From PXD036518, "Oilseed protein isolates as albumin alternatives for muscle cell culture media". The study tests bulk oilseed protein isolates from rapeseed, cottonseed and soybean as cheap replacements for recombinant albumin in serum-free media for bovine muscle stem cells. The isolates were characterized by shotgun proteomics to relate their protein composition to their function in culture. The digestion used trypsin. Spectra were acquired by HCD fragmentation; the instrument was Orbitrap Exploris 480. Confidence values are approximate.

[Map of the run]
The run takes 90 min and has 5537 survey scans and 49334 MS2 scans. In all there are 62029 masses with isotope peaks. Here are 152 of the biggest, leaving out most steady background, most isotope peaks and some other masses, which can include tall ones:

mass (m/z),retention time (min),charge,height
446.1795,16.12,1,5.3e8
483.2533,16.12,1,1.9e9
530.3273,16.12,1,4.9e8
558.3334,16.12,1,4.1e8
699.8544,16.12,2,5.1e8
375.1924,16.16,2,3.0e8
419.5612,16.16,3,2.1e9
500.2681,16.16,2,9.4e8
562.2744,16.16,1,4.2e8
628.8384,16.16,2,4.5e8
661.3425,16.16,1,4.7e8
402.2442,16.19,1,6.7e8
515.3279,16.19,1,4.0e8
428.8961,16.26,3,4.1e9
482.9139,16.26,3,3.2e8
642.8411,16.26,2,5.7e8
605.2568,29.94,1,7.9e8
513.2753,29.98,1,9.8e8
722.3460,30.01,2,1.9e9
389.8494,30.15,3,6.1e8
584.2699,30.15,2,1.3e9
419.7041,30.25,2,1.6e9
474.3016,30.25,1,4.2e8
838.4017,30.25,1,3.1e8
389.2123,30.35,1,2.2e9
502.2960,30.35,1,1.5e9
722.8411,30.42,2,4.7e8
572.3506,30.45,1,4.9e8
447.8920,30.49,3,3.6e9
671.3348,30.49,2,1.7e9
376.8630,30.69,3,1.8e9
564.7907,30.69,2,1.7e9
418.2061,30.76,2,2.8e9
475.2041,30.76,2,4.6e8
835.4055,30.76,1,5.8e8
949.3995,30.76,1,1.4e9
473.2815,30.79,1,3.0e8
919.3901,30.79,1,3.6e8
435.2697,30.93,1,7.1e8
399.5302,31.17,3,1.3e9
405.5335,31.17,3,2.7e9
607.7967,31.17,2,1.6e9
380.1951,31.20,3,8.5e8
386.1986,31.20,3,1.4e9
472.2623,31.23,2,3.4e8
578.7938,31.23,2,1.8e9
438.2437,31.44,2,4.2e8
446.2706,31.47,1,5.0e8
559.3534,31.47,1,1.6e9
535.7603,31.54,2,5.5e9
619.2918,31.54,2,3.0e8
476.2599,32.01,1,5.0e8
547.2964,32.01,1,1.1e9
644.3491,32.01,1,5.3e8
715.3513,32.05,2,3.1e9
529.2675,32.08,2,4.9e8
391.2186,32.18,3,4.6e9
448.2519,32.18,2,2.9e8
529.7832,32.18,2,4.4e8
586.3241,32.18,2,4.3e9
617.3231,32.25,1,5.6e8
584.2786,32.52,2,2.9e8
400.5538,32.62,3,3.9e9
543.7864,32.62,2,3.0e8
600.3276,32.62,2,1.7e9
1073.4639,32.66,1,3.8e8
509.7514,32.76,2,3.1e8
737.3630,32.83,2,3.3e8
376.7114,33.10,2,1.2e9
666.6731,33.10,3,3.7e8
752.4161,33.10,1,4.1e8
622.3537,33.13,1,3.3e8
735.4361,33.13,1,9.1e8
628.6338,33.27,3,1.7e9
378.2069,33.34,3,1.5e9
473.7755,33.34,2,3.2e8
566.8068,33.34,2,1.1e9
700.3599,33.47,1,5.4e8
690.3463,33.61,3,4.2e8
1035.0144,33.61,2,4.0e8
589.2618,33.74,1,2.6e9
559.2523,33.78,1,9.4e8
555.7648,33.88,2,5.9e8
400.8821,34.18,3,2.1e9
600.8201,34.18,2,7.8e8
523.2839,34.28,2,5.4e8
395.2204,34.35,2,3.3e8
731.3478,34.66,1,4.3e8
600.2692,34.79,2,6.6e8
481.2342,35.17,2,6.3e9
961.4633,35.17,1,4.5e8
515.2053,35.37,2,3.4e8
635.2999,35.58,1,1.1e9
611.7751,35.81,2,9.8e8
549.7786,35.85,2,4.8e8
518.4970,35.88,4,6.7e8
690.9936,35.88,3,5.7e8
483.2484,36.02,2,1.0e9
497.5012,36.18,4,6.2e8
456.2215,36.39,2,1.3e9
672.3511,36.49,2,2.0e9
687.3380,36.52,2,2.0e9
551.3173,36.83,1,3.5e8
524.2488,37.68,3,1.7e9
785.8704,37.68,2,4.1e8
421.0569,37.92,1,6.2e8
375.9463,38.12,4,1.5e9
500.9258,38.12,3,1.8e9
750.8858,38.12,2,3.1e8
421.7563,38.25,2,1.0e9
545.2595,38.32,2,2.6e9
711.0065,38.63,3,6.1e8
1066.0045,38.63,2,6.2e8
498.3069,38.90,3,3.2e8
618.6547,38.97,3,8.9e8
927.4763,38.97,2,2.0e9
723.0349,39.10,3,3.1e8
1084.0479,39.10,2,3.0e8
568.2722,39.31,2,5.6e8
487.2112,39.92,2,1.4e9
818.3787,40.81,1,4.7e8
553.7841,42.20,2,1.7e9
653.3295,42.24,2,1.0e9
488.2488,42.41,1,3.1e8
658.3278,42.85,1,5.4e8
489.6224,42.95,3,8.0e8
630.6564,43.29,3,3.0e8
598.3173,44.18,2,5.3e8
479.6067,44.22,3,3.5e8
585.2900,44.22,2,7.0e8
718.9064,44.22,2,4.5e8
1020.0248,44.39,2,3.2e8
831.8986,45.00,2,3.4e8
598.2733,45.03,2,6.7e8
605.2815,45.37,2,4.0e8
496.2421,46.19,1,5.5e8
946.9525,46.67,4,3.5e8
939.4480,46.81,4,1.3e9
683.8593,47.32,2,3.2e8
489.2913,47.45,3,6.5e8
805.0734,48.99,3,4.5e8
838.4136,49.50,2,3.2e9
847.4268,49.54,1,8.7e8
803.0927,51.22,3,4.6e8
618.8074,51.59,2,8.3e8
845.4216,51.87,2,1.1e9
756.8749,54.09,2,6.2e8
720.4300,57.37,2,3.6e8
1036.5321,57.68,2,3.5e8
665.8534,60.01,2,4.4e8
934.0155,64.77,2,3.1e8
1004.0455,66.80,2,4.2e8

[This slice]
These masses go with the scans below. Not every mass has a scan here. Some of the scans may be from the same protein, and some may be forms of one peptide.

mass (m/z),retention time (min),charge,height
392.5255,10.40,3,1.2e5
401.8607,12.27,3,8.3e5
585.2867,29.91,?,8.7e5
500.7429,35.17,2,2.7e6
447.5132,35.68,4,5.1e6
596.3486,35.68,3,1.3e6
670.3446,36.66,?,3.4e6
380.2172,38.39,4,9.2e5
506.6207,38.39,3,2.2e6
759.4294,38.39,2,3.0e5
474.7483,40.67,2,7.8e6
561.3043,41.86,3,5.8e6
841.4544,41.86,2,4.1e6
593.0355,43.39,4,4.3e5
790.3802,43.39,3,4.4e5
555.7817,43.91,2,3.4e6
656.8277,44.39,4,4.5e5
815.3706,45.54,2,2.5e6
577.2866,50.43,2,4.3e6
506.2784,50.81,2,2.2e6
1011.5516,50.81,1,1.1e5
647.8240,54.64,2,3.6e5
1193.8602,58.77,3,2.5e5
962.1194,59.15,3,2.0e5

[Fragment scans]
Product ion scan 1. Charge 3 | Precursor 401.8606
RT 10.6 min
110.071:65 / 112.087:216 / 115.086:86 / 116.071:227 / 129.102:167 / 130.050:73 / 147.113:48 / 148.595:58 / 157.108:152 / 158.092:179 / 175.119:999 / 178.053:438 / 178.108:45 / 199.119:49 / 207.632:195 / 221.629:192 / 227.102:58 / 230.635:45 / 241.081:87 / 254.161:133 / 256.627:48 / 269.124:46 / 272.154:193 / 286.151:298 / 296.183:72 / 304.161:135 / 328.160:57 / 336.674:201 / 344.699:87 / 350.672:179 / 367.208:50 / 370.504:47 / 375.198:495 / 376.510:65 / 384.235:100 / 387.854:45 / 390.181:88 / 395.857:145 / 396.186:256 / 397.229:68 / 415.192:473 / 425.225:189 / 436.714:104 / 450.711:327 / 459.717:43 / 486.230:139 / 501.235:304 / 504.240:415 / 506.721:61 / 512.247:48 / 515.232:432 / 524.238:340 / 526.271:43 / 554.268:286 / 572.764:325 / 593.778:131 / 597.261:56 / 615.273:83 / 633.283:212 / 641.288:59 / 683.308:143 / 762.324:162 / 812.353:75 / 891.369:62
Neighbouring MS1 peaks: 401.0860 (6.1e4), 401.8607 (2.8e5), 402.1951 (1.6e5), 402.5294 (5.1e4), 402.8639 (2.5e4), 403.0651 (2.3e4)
Matched peaks:
175.119 y1
304.161 y2
375.198 y3
504.240 y4
633.283 y5
762.324 y6
891.369 y7
524.238 y8++
157.108 b2++
221.629 b3++
286.151 b4++
350.672 b5++
415.192 b6++
450.711 b7++
515.232 b8++
158.092 y1-NH3
486.230 y4-H2O
615.273 y5-H2O
296.183 b2-NH3
148.595 b2-NH3++
425.225 b3-NH3
554.268 b4-NH3
683.308 b5-NH3
812.353 b6-NH3
506.721 b8-NH3++
395.857 precursor-H2O+++
396.186 precursor-NH3+++
112.087 Imm-R-NH3
Proposed peptides:
- RREEEEAER (prob. 99%)

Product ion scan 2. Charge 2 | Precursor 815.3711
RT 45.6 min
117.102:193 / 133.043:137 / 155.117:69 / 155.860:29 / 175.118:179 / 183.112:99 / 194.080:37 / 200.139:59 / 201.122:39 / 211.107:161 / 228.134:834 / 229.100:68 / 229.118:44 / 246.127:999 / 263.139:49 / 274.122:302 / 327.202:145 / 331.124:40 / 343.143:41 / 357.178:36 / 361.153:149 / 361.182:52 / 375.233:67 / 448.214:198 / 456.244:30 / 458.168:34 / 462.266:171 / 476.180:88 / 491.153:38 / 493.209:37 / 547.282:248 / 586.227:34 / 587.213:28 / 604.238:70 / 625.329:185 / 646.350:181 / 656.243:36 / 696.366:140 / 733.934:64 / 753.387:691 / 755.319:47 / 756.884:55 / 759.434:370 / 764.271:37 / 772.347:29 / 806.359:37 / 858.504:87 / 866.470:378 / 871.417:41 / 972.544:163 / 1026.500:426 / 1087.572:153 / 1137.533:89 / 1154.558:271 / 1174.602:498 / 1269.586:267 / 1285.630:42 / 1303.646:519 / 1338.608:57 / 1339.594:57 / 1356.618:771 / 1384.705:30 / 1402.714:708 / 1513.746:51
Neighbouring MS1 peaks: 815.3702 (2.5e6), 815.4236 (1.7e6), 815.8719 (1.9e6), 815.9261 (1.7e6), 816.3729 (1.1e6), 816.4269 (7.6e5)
Matched peaks:
175.118 y1
375.233 y3
462.266 y4
625.329 y5
696.366 y6
753.387 y7
866.470 y8
1026.500 y9
1154.558 y10
1269.586 y11
1356.618 y12
274.122 b2
361.153 b3
476.180 b4
604.238 b5
764.271 b6
1137.533 y10-NH3
1338.608 y12-H2O
1339.594 y12-NH3
343.143 b3-H2O
458.168 b4-H2O
586.227 b5-H2O
587.213 b5-NH3
133.043 a1
246.127 a2
806.359 precursor-H2O++
183.112 int(LS-H2O)
201.122 int(LS)
331.124 int(SDQ)
491.153 int(SDQC(cam))
Proposed peptides:
- C(cam)LSDQC(cam)LGAYSSIR (prob. 99%)
Probable co-eluting peptide: VQVESDNVLVVSGER, charge 2, m/z 815.42; its peaks: b2 228.134, b3 327.202, y3 361.182, y4 448.214, b4 456.244, y5 547.282, y6 646.350, y7 759.434, b7 772.347, y8 858.504, b8 871.417, y9 972.544, y10 1087.572, y11 1174.602, y12 1303.646, y13 1402.714

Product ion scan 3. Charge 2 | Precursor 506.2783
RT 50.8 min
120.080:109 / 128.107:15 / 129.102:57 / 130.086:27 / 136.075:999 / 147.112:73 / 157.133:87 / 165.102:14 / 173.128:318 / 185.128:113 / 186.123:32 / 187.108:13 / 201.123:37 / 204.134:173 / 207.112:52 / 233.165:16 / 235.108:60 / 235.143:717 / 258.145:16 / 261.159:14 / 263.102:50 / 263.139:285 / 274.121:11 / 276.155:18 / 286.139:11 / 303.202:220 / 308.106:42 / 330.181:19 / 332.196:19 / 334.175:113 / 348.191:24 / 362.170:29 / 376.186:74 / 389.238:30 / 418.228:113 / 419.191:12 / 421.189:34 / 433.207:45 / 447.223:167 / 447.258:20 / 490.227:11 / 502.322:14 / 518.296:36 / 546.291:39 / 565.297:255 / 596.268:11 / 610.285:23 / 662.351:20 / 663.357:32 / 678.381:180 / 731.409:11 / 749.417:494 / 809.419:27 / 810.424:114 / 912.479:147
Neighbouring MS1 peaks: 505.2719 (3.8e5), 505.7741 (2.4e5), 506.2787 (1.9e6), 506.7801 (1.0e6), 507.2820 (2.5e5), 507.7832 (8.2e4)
Matched peaks:
147.112 y1
204.134 y2
303.202 y3
418.228 y4
565.297 y5
678.381 y6
749.417 y7
912.479 y8
263.139 b2
334.175 b3
447.258 b4
129.102 y1-H2O
130.086 y1-NH3
186.123 y2-H2O
187.108 y2-NH3
731.409 y7-H2O
235.143 a2
157.133 int(AI-CO)
185.128 int(AI)
207.112 int(YA-CO)
233.165 int(IF-CO)
235.108 int(YA)
261.159 int(IF)
263.102 int(FD)
332.196 int(AIF)
348.191 int(YAI)
362.170 int(FDV)
376.186 int(IFD)
419.191 int(FDVG)
447.223 int(AIFD)
120.080 Imm-F
136.075 Imm-Y
Proposed peptides:
- VYAIFDVGK (prob. 99%)

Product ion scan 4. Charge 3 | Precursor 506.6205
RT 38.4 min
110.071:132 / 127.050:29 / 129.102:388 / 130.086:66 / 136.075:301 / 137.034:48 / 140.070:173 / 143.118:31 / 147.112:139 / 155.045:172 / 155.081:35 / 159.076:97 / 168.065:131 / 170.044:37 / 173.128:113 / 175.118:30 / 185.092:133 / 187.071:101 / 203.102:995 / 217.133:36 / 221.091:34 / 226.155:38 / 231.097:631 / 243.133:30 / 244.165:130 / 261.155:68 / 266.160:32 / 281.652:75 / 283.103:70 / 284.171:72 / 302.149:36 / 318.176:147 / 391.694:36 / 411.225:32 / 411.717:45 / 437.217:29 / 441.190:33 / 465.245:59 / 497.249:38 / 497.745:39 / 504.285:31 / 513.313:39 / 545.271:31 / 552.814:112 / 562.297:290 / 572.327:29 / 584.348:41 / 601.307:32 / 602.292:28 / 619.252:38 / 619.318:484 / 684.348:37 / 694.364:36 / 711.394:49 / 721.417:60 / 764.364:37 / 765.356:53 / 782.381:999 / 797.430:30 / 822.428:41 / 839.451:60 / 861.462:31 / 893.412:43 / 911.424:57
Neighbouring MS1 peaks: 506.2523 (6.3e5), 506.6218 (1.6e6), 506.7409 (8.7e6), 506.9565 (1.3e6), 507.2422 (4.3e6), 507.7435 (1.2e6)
Matched peaks:
147.112 y1
244.165 y2
684.348 y6
797.430 y7
504.285 y9++
552.814 y10++
187.071 b2
721.417 b7
572.327 b11++
129.102 y1-H2O
130.086 y1-NH3
226.155 y2-H2O
159.076 a2
110.071 Imm-H
Proposed peptides:
- DAVKPPLITHAMPK (prob. 90%)
Probable co-eluting peptide: TEYGPFGNK, charge 2, m/z 506.74; its peaks: b2 231.097, y2 261.155, y3 318.176, y4 465.245, y5 562.297, y6 619.318, y7 782.381, y8 911.424

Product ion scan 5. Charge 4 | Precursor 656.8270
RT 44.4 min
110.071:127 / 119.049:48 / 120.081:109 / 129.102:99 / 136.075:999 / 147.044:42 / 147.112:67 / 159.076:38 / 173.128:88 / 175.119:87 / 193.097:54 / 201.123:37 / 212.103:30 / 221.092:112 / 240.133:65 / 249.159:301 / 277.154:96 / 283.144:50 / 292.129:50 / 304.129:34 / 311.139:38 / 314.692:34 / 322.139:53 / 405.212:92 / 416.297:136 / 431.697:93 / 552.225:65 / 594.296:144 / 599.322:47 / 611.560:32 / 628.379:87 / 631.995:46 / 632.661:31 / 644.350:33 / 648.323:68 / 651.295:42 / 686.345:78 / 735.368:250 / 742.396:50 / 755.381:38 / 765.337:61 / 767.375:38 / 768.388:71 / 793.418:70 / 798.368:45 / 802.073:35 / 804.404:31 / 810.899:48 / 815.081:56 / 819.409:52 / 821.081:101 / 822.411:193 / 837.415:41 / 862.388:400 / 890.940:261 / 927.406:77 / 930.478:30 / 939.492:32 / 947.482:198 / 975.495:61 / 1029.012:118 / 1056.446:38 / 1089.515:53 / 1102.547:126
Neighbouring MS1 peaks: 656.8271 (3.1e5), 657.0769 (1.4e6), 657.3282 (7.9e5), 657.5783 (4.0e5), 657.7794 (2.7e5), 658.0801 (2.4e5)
Matched peaks:
175.119 y1
416.297 y3
628.379 y5
314.692 y5++
742.396 y12++
822.411 y13++
890.940 y14++
594.296 y14+++
947.482 y15++
631.995 y15+++
1029.012 y16++
686.345 y16+++
1102.547 y17++
735.368 y17+++
768.388 y18+++
802.073 y19+++
821.081 y20+++
221.092 b2
322.139 b3
304.129 b3-H2O
193.097 a2
159.076 int(GT)
173.128 int(TV-CO)
201.123 int(TV)
249.159 int(YL-CO)
277.154 int(YL)
283.144 int(FY-CO)
311.139 int(FY)
405.212 int(GTVF)
110.071 Imm-H
120.081 Imm-F
136.075 Imm-Y
Proposed peptides:
- YGTVFYLHC(cam)NLERDEVPDKLR (prob. 99%)

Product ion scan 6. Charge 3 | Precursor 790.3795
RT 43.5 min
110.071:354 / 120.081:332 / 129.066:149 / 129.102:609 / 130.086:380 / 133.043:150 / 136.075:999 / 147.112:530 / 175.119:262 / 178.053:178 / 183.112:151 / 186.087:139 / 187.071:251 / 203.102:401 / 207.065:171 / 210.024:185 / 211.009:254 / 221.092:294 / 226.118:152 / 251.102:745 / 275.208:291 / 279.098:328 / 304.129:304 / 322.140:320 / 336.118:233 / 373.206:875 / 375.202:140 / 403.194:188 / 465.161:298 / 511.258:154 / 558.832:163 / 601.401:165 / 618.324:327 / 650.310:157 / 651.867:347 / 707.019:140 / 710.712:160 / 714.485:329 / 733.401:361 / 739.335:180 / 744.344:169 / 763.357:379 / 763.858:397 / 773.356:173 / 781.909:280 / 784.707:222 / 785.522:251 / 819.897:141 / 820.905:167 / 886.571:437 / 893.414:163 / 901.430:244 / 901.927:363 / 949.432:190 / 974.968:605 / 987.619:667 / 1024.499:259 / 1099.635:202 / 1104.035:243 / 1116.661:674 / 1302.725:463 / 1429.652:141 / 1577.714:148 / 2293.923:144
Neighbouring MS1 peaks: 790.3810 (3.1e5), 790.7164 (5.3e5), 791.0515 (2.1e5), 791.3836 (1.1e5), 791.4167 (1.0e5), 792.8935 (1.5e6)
Matched peaks:
147.112 y1
373.206 y3
763.357 y12++
819.897 y13++
901.430 y14++
974.968 y15++
1024.499 y16++
221.092 b2
322.140 b3
949.432 b15++
129.102 y1-H2O
130.086 y1-NH3
304.129 b3-H2O
403.194 b4-H2O
784.707 precursor-NH3+++
511.258 int(TVFY)
110.071 Imm-H
120.081 Imm-F
133.043 Imm-C(cam)
136.075 Imm-Y
763.858 y12++ isotope
901.927 y14++ isotope
Proposed peptides:
- YGTVFYLHC(cam)NLERDEVPEK (prob. 99%)

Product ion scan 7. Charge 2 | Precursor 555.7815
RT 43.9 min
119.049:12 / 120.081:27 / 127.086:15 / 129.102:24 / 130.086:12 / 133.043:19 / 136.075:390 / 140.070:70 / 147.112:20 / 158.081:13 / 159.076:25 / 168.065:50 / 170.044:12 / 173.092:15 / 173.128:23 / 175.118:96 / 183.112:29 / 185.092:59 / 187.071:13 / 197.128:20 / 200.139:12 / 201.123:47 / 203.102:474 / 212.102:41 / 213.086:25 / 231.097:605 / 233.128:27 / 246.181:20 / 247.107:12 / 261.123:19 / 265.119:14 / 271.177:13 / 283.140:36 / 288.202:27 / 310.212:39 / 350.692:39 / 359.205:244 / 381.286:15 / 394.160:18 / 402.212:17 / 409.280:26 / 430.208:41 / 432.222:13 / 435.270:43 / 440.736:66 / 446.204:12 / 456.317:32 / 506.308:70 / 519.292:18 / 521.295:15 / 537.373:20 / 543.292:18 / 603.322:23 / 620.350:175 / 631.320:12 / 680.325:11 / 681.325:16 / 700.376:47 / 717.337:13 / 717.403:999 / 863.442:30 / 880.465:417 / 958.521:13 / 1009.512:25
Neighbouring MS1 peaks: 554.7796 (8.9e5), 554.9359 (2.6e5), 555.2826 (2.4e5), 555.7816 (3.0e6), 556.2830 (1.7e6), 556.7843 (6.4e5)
Matched peaks:
175.118 y1
288.202 y2
435.270 y3
506.308 y4
620.350 y5
717.403 y6
359.205 y6++
880.465 y7
440.736 y7++
1009.512 y8
231.097 b2
394.160 b3
271.177 y2-NH3
603.322 y5-NH3
700.376 y6-NH3
350.692 y6-NH3++
863.442 y7-NH3
432.222 y7-NH3++
213.086 b2-H2O
203.102 a2
212.102 int(PN)
233.128 int(YP-CO)
261.123 int(YP)
283.140 int(PNA)
430.208 int(PNAF)
446.204 int(YPNA)
543.292 int(PNAFI)
120.081 Imm-F
136.075 Imm-Y
Proposed peptides:
- TEYPNAFIR (prob. 99%)

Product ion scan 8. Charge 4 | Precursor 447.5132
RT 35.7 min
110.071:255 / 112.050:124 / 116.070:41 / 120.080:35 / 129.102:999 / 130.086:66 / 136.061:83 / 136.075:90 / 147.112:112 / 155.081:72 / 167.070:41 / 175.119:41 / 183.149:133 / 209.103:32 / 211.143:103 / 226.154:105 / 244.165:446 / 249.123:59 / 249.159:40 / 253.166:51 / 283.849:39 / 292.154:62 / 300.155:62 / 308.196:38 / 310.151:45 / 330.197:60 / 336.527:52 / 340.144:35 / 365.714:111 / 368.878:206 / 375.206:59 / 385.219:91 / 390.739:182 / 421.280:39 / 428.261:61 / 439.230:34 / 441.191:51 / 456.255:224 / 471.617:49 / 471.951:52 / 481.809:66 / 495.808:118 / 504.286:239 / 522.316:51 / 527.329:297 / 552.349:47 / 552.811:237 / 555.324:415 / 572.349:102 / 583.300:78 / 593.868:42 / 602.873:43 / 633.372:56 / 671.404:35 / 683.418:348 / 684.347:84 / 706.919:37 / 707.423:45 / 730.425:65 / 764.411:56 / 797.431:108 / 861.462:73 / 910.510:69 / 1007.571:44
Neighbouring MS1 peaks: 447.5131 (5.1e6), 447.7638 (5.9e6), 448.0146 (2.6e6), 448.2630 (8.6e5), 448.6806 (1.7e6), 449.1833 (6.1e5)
Compared with scan 4, this peptide measures about 269.18 Da heavier. Shared peaks include scan 4's y1, y2, y6, y7, y9++ and y10++. Shifted by that mass, divided by the ion's charge: that scan's b2 to 456.255 (b4 here), b11++ to 706.919 (b13++ here).
Matched peaks:
147.112 y1
244.165 y2
375.206 y3
583.300 y5
292.154 y5++
684.347 y6
797.431 y7
910.510 y8
1007.571 y9
504.286 y9++
336.527 y9+++
552.811 y10++
368.878 y10+++
385.219 b3
456.255 b4
555.324 b5
683.418 b6
390.739 b7++
495.808 b9++
552.349 b10++
602.873 b11++
671.404 b12++
706.919 b13++
471.617 b13+++
129.102 y1-H2O
130.086 y1-NH3
226.154 y2-H2O
253.166 b2-NH3
439.230 b4-NH3
593.868 b11-H2O++
428.261 a4
527.329 a5
183.149 int(PL-CO)
209.103 int(HA)
211.143 int(PL)
308.196 int(PPL)
310.151 int(THA)
340.144 int(HAM)
421.280 int(PPLI)
441.191 int(THAM)
633.372 int(PLITHA)
110.071 Imm-H
471.951 b13+++ isotope
707.423 b13++ isotope
Proposed peptides:
- LRDAVKPPLITHAMPK (prob. 99%)

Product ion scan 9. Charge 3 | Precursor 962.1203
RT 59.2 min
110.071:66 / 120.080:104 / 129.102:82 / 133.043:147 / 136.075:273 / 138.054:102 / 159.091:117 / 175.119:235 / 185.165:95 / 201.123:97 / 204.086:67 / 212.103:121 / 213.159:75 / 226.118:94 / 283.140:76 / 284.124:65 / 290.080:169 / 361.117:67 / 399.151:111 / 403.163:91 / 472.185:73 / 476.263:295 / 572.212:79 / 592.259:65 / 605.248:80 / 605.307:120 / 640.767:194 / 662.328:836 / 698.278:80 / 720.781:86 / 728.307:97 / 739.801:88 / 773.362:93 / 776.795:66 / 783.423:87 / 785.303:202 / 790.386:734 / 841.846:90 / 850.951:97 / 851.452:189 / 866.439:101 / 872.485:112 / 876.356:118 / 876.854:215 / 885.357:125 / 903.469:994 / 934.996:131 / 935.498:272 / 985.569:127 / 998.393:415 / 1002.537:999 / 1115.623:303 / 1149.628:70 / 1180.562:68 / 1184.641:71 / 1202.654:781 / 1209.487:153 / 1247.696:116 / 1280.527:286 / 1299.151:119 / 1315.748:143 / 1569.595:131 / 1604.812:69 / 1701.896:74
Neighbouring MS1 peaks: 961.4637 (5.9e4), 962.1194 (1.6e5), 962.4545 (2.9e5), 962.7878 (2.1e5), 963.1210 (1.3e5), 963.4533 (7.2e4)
Matched peaks:
175.119 y1
476.263 y4
605.307 y5
662.328 y6
790.386 y7
903.469 y8
1002.537 y9
1115.623 y10
1202.654 y11
1315.748 y12
1604.812 y14
698.278 b7
998.393 b9
1209.487 b11
605.248 b11++
1280.527 b12
640.767 b12++
720.781 b13++
1569.595 b14
785.303 b14++
841.846 b15++
885.357 b16++
773.362 y7-NH3
1184.641 y11-H2O
776.795 b14-NH3++
876.356 b16-H2O++
876.854 b16-NH3++
185.165 int(IV-CO)
201.123 int(IS)
212.103 int(NP)
213.159 int(IV)
283.140 int(PNA)
290.080 int(C(cam)E)
361.117 int(AC(cam)E)
403.163 int(C(cam)EI)
572.212 int(PNAC(cam)E)
110.071 Imm-H
133.043 Imm-C(cam)
159.091 Imm-W
Proposed peptides:
- GSMMGPHWNPNAC(cam)EISIVLQGEGMIR (prob. 99%)

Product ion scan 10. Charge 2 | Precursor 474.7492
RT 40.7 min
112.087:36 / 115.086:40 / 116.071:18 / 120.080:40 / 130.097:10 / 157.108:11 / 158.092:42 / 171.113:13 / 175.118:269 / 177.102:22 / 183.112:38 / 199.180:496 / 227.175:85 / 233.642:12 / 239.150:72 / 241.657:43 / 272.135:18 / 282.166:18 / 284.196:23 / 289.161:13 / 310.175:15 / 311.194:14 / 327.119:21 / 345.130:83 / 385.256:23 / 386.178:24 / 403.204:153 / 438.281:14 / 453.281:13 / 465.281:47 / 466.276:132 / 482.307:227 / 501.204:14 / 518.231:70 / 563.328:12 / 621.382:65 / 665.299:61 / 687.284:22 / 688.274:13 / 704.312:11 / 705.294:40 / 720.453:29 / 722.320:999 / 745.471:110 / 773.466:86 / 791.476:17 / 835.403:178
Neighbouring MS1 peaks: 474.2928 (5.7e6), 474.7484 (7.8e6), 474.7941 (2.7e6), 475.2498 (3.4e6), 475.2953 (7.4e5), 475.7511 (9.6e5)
Matched peaks:
175.118 y1
289.161 y2
403.204 y3
518.231 y4
665.299 y5
722.320 y6
835.403 y7
227.175 b2
284.196 b3
157.108 y1-H2O
158.092 y1-NH3
272.135 y2-NH3
386.178 y3-NH3
501.204 y4-NH3
704.312 y6-H2O
705.294 y6-NH3
199.180 a2
171.113 int(IG)
112.087 Imm-R-NH3
120.080 Imm-F
Proposed peptides:
- IIGFDNNR (prob. 99%)

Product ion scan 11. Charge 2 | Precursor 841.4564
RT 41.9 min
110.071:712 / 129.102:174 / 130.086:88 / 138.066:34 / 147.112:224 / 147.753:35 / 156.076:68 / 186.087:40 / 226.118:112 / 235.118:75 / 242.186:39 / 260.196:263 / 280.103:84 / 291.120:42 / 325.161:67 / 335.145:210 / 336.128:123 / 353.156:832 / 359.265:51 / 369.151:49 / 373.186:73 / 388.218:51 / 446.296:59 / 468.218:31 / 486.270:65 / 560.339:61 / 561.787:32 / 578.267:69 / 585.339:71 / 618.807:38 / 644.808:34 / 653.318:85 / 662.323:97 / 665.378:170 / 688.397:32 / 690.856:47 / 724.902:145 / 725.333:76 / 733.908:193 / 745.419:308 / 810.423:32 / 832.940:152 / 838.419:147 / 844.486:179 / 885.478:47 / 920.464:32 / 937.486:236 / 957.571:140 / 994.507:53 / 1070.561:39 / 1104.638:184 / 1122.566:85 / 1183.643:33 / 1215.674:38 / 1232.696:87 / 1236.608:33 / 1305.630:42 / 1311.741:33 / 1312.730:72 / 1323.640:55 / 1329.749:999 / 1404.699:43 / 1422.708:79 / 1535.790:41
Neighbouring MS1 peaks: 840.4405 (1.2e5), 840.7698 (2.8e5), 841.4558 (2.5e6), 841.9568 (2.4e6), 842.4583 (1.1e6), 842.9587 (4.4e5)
Matched peaks:
147.112 y1
260.196 y2
359.265 y3
446.296 y4
560.339 y5
688.397 y6
745.419 y7
844.486 y8
957.571 y9
1104.638 y10
1232.696 y11
1329.749 y12
665.378 y12++
733.908 y13++
353.156 b3
578.267 b5
725.333 b6
838.419 b7
937.486 b8
994.507 b9
1122.566 b10
561.787 b10++
1236.608 b11
618.807 b11++
1323.640 b12
662.323 b12++
1422.708 b13
1535.790 b14
129.102 y1-H2O
130.086 y1-NH3
242.186 y2-H2O
1215.674 y11-NH3
1311.741 y12-H2O
1312.730 y12-NH3
724.902 y13-H2O++
335.145 b3-H2O
336.128 b3-NH3
920.464 b8-NH3
1305.630 b12-H2O
653.318 b12-H2O++
1404.699 b13-H2O
325.161 a3
810.423 a7
832.940 precursor-NH3++
186.087 int(GQ)
226.118 int(PQ)
235.118 int(HP)
373.186 int(PQF)
486.270 int(PQFL)
585.339 int(PQFLV)
110.071 Imm-H
Proposed peptides:
- TNHPQFLVGQNSVLK (prob. 99%)

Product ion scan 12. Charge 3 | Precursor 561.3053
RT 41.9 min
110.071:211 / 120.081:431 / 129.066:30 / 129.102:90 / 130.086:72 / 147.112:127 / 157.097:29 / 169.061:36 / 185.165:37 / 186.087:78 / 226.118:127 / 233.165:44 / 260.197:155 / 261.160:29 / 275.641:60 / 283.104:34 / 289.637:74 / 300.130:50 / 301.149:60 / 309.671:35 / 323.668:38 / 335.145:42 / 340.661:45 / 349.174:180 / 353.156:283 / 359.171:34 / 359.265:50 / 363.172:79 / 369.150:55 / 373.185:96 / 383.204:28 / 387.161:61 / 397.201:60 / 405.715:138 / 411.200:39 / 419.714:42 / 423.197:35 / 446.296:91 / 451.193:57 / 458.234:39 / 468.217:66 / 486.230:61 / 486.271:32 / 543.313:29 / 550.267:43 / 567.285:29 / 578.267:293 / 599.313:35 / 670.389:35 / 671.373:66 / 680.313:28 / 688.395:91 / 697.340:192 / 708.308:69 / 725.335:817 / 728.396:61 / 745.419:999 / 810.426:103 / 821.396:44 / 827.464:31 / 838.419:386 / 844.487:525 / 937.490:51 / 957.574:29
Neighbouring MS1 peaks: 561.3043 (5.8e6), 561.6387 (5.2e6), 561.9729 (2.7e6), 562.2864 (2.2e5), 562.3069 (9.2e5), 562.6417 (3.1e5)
The same neutral mass as scan 11, in a different charge state and at about the same time. Recurring here: that scan's y1, y2, y3, y4, y6, y7, y8 and y9.
Matched peaks:
147.112 y1
260.197 y2
359.265 y3
446.296 y4
688.395 y6
745.419 y7
844.487 y8
957.574 y9
353.156 b3
578.267 b5
289.637 b5++
725.335 b6
363.172 b6++
838.419 b7
419.714 b7++
937.490 b8
129.102 y1-H2O
130.086 y1-NH3
543.313 y5-NH3
670.389 y6-H2O
671.373 y6-NH3
728.396 y7-NH3
827.464 y8-NH3
335.145 b3-H2O
708.308 b6-NH3
821.396 b7-NH3
411.200 b7-NH3++
697.340 a6
810.426 a7
157.097 int(VG)
186.087 int(GQ)
226.118 int(PQ)
233.165 int(FL-CO)
261.160 int(FL)
300.130 int(GQN)
301.149 int(NSV)
373.185 int(PQF)
387.161 int(GQNS)
486.271 int(PQFL)
110.071 Imm-H
120.081 Imm-F
Proposed peptides:
- TNHPQFLVGQNSVLK (prob. 99%)

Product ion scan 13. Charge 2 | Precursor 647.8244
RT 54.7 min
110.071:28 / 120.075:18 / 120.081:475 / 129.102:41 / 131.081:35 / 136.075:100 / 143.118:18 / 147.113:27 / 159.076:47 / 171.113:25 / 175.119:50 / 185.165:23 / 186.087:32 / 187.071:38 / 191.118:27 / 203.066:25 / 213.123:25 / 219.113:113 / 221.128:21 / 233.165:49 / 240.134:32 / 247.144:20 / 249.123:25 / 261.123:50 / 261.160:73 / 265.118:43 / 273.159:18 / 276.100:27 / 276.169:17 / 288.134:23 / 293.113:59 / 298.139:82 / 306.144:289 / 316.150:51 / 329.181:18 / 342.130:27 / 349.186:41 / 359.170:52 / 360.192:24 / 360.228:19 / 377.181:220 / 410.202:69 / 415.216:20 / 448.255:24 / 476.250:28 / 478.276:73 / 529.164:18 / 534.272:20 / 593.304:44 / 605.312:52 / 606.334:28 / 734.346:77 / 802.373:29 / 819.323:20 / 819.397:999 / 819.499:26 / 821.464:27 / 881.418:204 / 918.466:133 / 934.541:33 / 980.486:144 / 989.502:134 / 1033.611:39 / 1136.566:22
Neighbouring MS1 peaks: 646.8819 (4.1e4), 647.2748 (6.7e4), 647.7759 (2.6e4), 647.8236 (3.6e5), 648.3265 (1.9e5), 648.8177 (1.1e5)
Matched peaks:
175.119 y1
478.276 y4
593.304 y5
819.397 y7
410.202 y7++
918.466 y8
989.502 y9
1136.566 y10
159.076 b2
306.144 b3
377.181 b4
476.250 b5
802.373 y7-NH3
288.134 b3-H2O
359.170 b4-H2O
131.081 a2
349.186 a4
448.255 a5
143.118 int(AV-CO)
171.113 int(AV)
191.118 int(AF-CO)
219.113 int(AF)
247.144 int(VF)
342.130 int(PED)
120.081 Imm-F
Proposed peptides:
- SAFAVPEDVFGR (prob. 99%)

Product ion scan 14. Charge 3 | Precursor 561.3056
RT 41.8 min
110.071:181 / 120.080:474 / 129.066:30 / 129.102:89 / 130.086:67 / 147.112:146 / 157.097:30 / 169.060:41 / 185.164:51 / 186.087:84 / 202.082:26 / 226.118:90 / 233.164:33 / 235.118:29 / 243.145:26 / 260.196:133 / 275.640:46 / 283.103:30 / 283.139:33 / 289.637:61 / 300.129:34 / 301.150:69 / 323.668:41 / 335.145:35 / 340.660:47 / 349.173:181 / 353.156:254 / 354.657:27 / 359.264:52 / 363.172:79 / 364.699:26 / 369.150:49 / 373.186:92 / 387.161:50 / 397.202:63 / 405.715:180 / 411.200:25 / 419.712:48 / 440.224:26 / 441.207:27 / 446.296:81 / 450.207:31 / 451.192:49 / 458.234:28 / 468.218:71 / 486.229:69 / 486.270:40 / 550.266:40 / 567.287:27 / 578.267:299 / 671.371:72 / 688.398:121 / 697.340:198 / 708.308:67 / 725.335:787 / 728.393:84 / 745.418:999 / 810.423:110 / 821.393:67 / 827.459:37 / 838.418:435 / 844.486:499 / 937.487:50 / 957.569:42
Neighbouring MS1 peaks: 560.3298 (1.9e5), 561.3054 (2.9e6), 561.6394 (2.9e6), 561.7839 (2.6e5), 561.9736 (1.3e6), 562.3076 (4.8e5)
Same precursor as scan 12 and at about the same time. The peaks in common include that scan's y1, y2, y3, y4, y6, y7, y8 and y9.
Matched peaks:
147.112 y1
260.196 y2
359.264 y3
446.296 y4
688.398 y6
745.418 y7
844.486 y8
957.569 y9
353.156 b3
450.207 b4
578.267 b5
289.637 b5++
725.335 b6
363.172 b6++
838.418 b7
419.712 b7++
937.487 b8
129.102 y1-H2O
130.086 y1-NH3
671.371 y6-NH3
728.393 y7-NH3
364.699 y7-NH3++
827.459 y8-NH3
335.145 b3-H2O
708.308 b6-NH3
354.657 b6-NH3++
821.393 b7-NH3
411.200 b7-NH3++
697.340 a6
810.423 a7
157.097 int(VG)
186.087 int(GQ)
202.082 int(NS)
226.118 int(PQ)
235.118 int(HP)
283.139 int(NSV-H2O)
300.129 int(GQN)
301.150 int(NSV)
373.186 int(PQF)
387.161 int(GQNS)
486.270 int(PQFL)
110.071 Imm-H
120.080 Imm-F
Proposed peptides:
- TNHPQFLVGQNSVLK (prob. 99%)

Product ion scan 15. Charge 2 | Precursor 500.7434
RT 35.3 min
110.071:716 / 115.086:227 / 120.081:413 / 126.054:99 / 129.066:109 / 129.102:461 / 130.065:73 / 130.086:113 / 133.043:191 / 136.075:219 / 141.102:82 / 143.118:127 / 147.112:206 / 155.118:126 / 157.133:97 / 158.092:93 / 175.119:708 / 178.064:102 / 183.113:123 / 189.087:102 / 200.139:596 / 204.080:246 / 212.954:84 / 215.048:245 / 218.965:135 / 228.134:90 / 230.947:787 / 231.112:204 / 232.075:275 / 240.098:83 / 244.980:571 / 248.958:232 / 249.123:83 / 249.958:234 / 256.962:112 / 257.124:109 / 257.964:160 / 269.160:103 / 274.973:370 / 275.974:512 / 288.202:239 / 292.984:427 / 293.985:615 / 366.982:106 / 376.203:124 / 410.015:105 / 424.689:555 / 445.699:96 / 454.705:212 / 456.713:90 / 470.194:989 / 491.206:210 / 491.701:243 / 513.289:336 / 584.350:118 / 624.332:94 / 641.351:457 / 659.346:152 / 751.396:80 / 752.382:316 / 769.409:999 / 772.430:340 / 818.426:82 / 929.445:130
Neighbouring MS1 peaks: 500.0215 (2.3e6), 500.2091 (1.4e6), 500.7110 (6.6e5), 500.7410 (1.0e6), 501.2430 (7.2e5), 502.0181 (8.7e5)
Matched peaks: -
Proposed peptides: unassigned

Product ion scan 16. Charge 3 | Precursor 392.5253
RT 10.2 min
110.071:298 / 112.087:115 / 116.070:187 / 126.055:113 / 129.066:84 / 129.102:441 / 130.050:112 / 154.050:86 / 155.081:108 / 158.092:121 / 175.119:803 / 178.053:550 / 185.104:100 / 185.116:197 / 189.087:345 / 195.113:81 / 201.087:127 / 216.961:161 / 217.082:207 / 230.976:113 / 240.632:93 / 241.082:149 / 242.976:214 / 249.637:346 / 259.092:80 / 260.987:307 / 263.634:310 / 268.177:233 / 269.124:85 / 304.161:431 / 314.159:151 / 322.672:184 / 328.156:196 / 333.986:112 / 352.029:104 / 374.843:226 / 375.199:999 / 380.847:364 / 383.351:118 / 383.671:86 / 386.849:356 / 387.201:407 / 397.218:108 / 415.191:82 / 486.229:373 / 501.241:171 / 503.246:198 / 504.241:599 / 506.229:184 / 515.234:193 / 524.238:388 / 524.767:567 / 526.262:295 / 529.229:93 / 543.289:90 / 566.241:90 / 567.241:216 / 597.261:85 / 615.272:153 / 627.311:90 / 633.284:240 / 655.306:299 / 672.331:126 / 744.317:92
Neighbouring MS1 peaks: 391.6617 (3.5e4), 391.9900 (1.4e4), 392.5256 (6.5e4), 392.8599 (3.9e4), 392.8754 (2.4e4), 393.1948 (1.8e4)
Matched peaks:
175.119 y1
304.161 y2
375.199 y3
504.241 y4
633.284 y5
524.238 y8++
543.289 b4
672.331 b5
158.092 y1-NH3
486.229 y4-H2O
615.272 y5-H2O
744.317 y6-H2O
515.234 y8-H2O++
268.177 b2-NH3
397.218 b3-NH3
526.262 b4-NH3
263.634 b4-NH3++
655.306 b5-NH3
328.156 b5-NH3++
386.849 precursor-NH3+++
201.087 int(EA)
241.082 int(EE-H2O)
259.092 int(EE)
415.191 int(REE)
112.087 Imm-R-NH3
Proposed peptides:
- KREEEEAER (prob. 98%)

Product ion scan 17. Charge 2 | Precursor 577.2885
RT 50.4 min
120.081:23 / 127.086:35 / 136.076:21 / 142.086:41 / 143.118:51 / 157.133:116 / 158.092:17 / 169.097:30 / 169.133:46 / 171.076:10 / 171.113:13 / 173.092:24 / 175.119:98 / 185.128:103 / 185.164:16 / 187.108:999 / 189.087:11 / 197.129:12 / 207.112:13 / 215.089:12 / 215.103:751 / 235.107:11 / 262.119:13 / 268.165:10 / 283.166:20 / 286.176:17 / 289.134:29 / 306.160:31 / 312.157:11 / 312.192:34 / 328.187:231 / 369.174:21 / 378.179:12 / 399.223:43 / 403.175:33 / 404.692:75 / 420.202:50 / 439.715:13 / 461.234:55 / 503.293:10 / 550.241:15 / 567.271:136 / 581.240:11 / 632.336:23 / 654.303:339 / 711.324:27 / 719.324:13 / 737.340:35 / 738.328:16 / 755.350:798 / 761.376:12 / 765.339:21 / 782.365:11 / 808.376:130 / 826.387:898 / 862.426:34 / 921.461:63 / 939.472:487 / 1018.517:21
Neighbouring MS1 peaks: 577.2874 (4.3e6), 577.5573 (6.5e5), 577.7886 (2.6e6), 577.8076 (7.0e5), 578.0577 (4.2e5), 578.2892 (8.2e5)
Matched peaks:
175.119 y1
306.160 y2
420.202 y3
567.271 y4
654.303 y5
755.350 y6
378.179 y6++
826.387 y7
939.472 y8
215.103 b2
328.187 b3
399.223 b4
158.092 y1-NH3
289.134 y2-NH3
403.175 y3-NH3
550.241 y4-NH3
737.340 y6-H2O
738.328 y6-NH3
369.174 y6-H2O++
808.376 y7-H2O
404.692 y7-H2O++
921.461 y8-H2O
461.234 y8-H2O++
187.108 a2
157.133 int(LA-CO)
171.076 int(TS-H2O)
173.092 int(AT)
185.128 int(LA)
189.087 int(TS)
207.112 int(SF-CO)
235.107 int(SF)
262.119 int(FN)
268.165 int(LAT-H2O)
286.176 int(LAT)
120.081 Imm-F
Proposed peptides:
- DVLATSFNMR (prob. 99%)

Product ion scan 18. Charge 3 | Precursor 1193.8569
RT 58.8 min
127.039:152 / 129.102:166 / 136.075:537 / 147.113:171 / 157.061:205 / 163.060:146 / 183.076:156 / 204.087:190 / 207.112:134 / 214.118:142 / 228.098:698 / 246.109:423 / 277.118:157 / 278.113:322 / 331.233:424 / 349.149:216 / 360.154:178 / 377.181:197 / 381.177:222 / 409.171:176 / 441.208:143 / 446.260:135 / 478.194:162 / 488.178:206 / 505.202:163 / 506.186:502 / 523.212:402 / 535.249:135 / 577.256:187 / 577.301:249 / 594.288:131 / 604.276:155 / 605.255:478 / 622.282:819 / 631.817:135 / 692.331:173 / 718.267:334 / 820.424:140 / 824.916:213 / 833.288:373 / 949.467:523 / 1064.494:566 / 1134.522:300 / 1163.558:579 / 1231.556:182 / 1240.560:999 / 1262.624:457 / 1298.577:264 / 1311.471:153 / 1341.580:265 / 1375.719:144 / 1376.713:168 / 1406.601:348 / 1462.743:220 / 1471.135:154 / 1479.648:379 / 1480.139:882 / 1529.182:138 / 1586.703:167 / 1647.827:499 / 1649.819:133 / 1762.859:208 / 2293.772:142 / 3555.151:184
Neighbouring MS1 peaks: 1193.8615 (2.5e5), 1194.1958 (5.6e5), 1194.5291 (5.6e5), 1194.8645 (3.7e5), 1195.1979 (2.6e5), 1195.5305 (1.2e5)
Matched peaks:
147.113 y1
331.233 y3
446.260 y4
577.301 y5
692.331 y6
820.424 y7
949.467 y8
1064.494 y9
1163.558 y10
1262.624 y11
631.817 y11++
1375.719 y12
1462.743 y13
1647.827 y15
1762.859 y16
1134.522 y20++
1240.560 y22++
1341.580 y24++
1479.648 y26++
1529.182 y27++
246.109 b3
409.171 b4
523.212 b5
622.282 b6
129.102 y1-H2O
1231.556 y22-H2O++
1471.135 y26-NH3++
157.061 b2-H2O
228.098 b3-H2O
505.202 b5-H2O
506.186 b5-NH3
604.276 b6-H2O
605.255 b6-NH3
381.177 a4
594.288 a6
214.118 int(NV)
277.118 int(FE)
278.113 int(YN)
349.149 int(AYN)
360.154 int(PDF)
377.181 int(YNV)
718.267 int(PDFEND)
136.075 Imm-Y
1376.713 y12 isotope
1480.139 y26++ isotope
Proposed peptides:
- SSAYNVFESDPDFENDN(deam)GQSIVVDEKDMDALK (prob. 95%)

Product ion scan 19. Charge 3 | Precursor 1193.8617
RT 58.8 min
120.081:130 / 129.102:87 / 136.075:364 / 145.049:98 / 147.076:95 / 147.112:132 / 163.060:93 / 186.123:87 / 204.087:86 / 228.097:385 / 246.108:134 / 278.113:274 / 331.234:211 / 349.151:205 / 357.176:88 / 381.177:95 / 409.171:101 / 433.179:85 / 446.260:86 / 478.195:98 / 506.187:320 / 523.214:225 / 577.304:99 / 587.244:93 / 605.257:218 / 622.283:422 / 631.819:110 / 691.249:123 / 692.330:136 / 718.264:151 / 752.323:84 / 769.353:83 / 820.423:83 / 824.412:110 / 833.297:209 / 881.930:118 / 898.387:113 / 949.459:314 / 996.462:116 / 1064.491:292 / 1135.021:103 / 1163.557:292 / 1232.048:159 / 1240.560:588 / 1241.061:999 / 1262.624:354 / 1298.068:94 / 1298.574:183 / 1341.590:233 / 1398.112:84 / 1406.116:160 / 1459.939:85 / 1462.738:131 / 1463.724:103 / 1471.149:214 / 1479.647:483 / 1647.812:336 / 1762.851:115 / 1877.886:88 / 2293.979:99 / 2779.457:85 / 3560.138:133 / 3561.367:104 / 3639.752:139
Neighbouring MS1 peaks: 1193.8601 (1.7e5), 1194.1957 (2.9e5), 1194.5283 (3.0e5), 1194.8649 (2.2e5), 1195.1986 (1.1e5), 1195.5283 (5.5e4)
The same precursor as scan 18 and at about the same time. Recurring here: that scan's y11, y11++, y13, y15, y16, y22++, y24++ and y26++.
Matched peaks:
147.112 y1
331.234 y3
446.260 y4
577.304 y5
692.330 y6
820.423 y7
949.459 y8
1064.491 y9
1163.557 y10
1262.624 y11
631.819 y11++
1462.738 y13
1647.812 y15
824.412 y15++
1762.851 y16
881.930 y16++
1877.886 y17
996.462 y18++
1240.560 y22++
1298.068 y23++
1341.590 y24++
1406.116 y25++
1479.647 y26++
246.108 b3
409.171 b4
523.214 b5
622.283 b6
769.353 b7
898.387 b8
129.102 y1-H2O
1232.048 y22-NH3++
1471.149 y26-NH3++
228.097 b3-H2O
506.187 b5-NH3
605.257 b6-NH3
752.323 b7-NH3
147.076 a2
381.177 a4
278.113 int(YN)
349.151 int(AYN)
718.264 int(PDFEND)
120.081 Imm-F
136.075 Imm-Y
1241.061 y22++ isotope
1298.574 y23++ isotope
Proposed peptides:
- SSAYNVFESDPDFENDN(deam)GQSIVVDEKDMDALK (prob. 99%)

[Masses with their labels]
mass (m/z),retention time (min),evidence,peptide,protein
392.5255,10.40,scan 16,KREEEEAER,hypothetical protein (A0A816SIF7)
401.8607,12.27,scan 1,RREEEEAER,hypothetical protein (A0A816SIF7)
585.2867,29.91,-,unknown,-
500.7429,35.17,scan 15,unknown,-
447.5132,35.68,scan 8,LRDAVKPPLITHAMPK,hypothetical protein (A0A816SIF7)
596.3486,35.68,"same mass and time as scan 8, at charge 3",LRDAVKPPLITHAMPK,hypothetical protein (A0A816SIF7)
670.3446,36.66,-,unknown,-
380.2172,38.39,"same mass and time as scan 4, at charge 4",DAVKPPLITHAMPK,hypothetical protein (A0A816SIF7)
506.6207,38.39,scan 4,DAVKPPLITHAMPK,hypothetical protein (A0A816SIF7)
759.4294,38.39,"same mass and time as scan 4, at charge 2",DAVKPPLITHAMPK,hypothetical protein (A0A816SIF7)
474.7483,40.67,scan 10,IIGFDNNR,RBCS2 (or a close relative)
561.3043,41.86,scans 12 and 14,TNHPQFLVGQNSVLK,hypothetical protein (A0A816SIF7)
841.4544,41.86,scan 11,TNHPQFLVGQNSVLK,hypothetical protein (A0A816SIF7)
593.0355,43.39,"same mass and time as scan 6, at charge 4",YGTVFYLHC(cam)NLERDEVPEK,hypothetical protein (A0A816SIF7)
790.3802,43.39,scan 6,YGTVFYLHC(cam)NLERDEVPEK,hypothetical protein (A0A816SIF7)
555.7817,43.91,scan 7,TEYPNAFIR,RBCS2 (or a close relative)
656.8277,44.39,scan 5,YGTVFYLHC(cam)NLERDEVPDKLR,a variant or close relative of hypothetical protein (A0A816SIF7)
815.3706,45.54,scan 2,C(cam)LSDQC(cam)LGAYSSIR,hypothetical protein (A0A816SIF7)
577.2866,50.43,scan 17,DVLATSFNMR,hypothetical protein (A0A816SIF7)
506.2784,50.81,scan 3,VYAIFDVGK,hypothetical protein (A0A816SIF7)
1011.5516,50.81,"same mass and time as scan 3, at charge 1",VYAIFDVGK,hypothetical protein (A0A816SIF7)
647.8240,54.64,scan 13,SAFAVPEDVFGR,a variant or close relative of hypothetical protein (A0A816SIF7)
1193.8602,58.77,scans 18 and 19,SSAYNVFESDPDFENDN(deam)GQSIVVDEKDMDALK,hypothetical protein (A0A816SIF7)
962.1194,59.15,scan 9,GSMMGPHWNPNAC(cam)EISIVLQGEGMIR,hypothetical protein (A0A816SIF7)

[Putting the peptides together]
- Scans 1, 2, 3, 4, 5, 6, 8, 9, 11, 12, 13, 14, 16, 17, 18 and 19: 13 peptides of hypothetical protein (DARMORV10_A06P33160.1, A0A816SIF7) or of its close relatives.
- Scans 7 and 10: 2 peptides of Ribulose bisphosphate carboxylase small subunit, chloroplastic 2 (RBCS2, P27985). These scans cover residues 147-163 of its 181 residues. Each could also come from a close relative.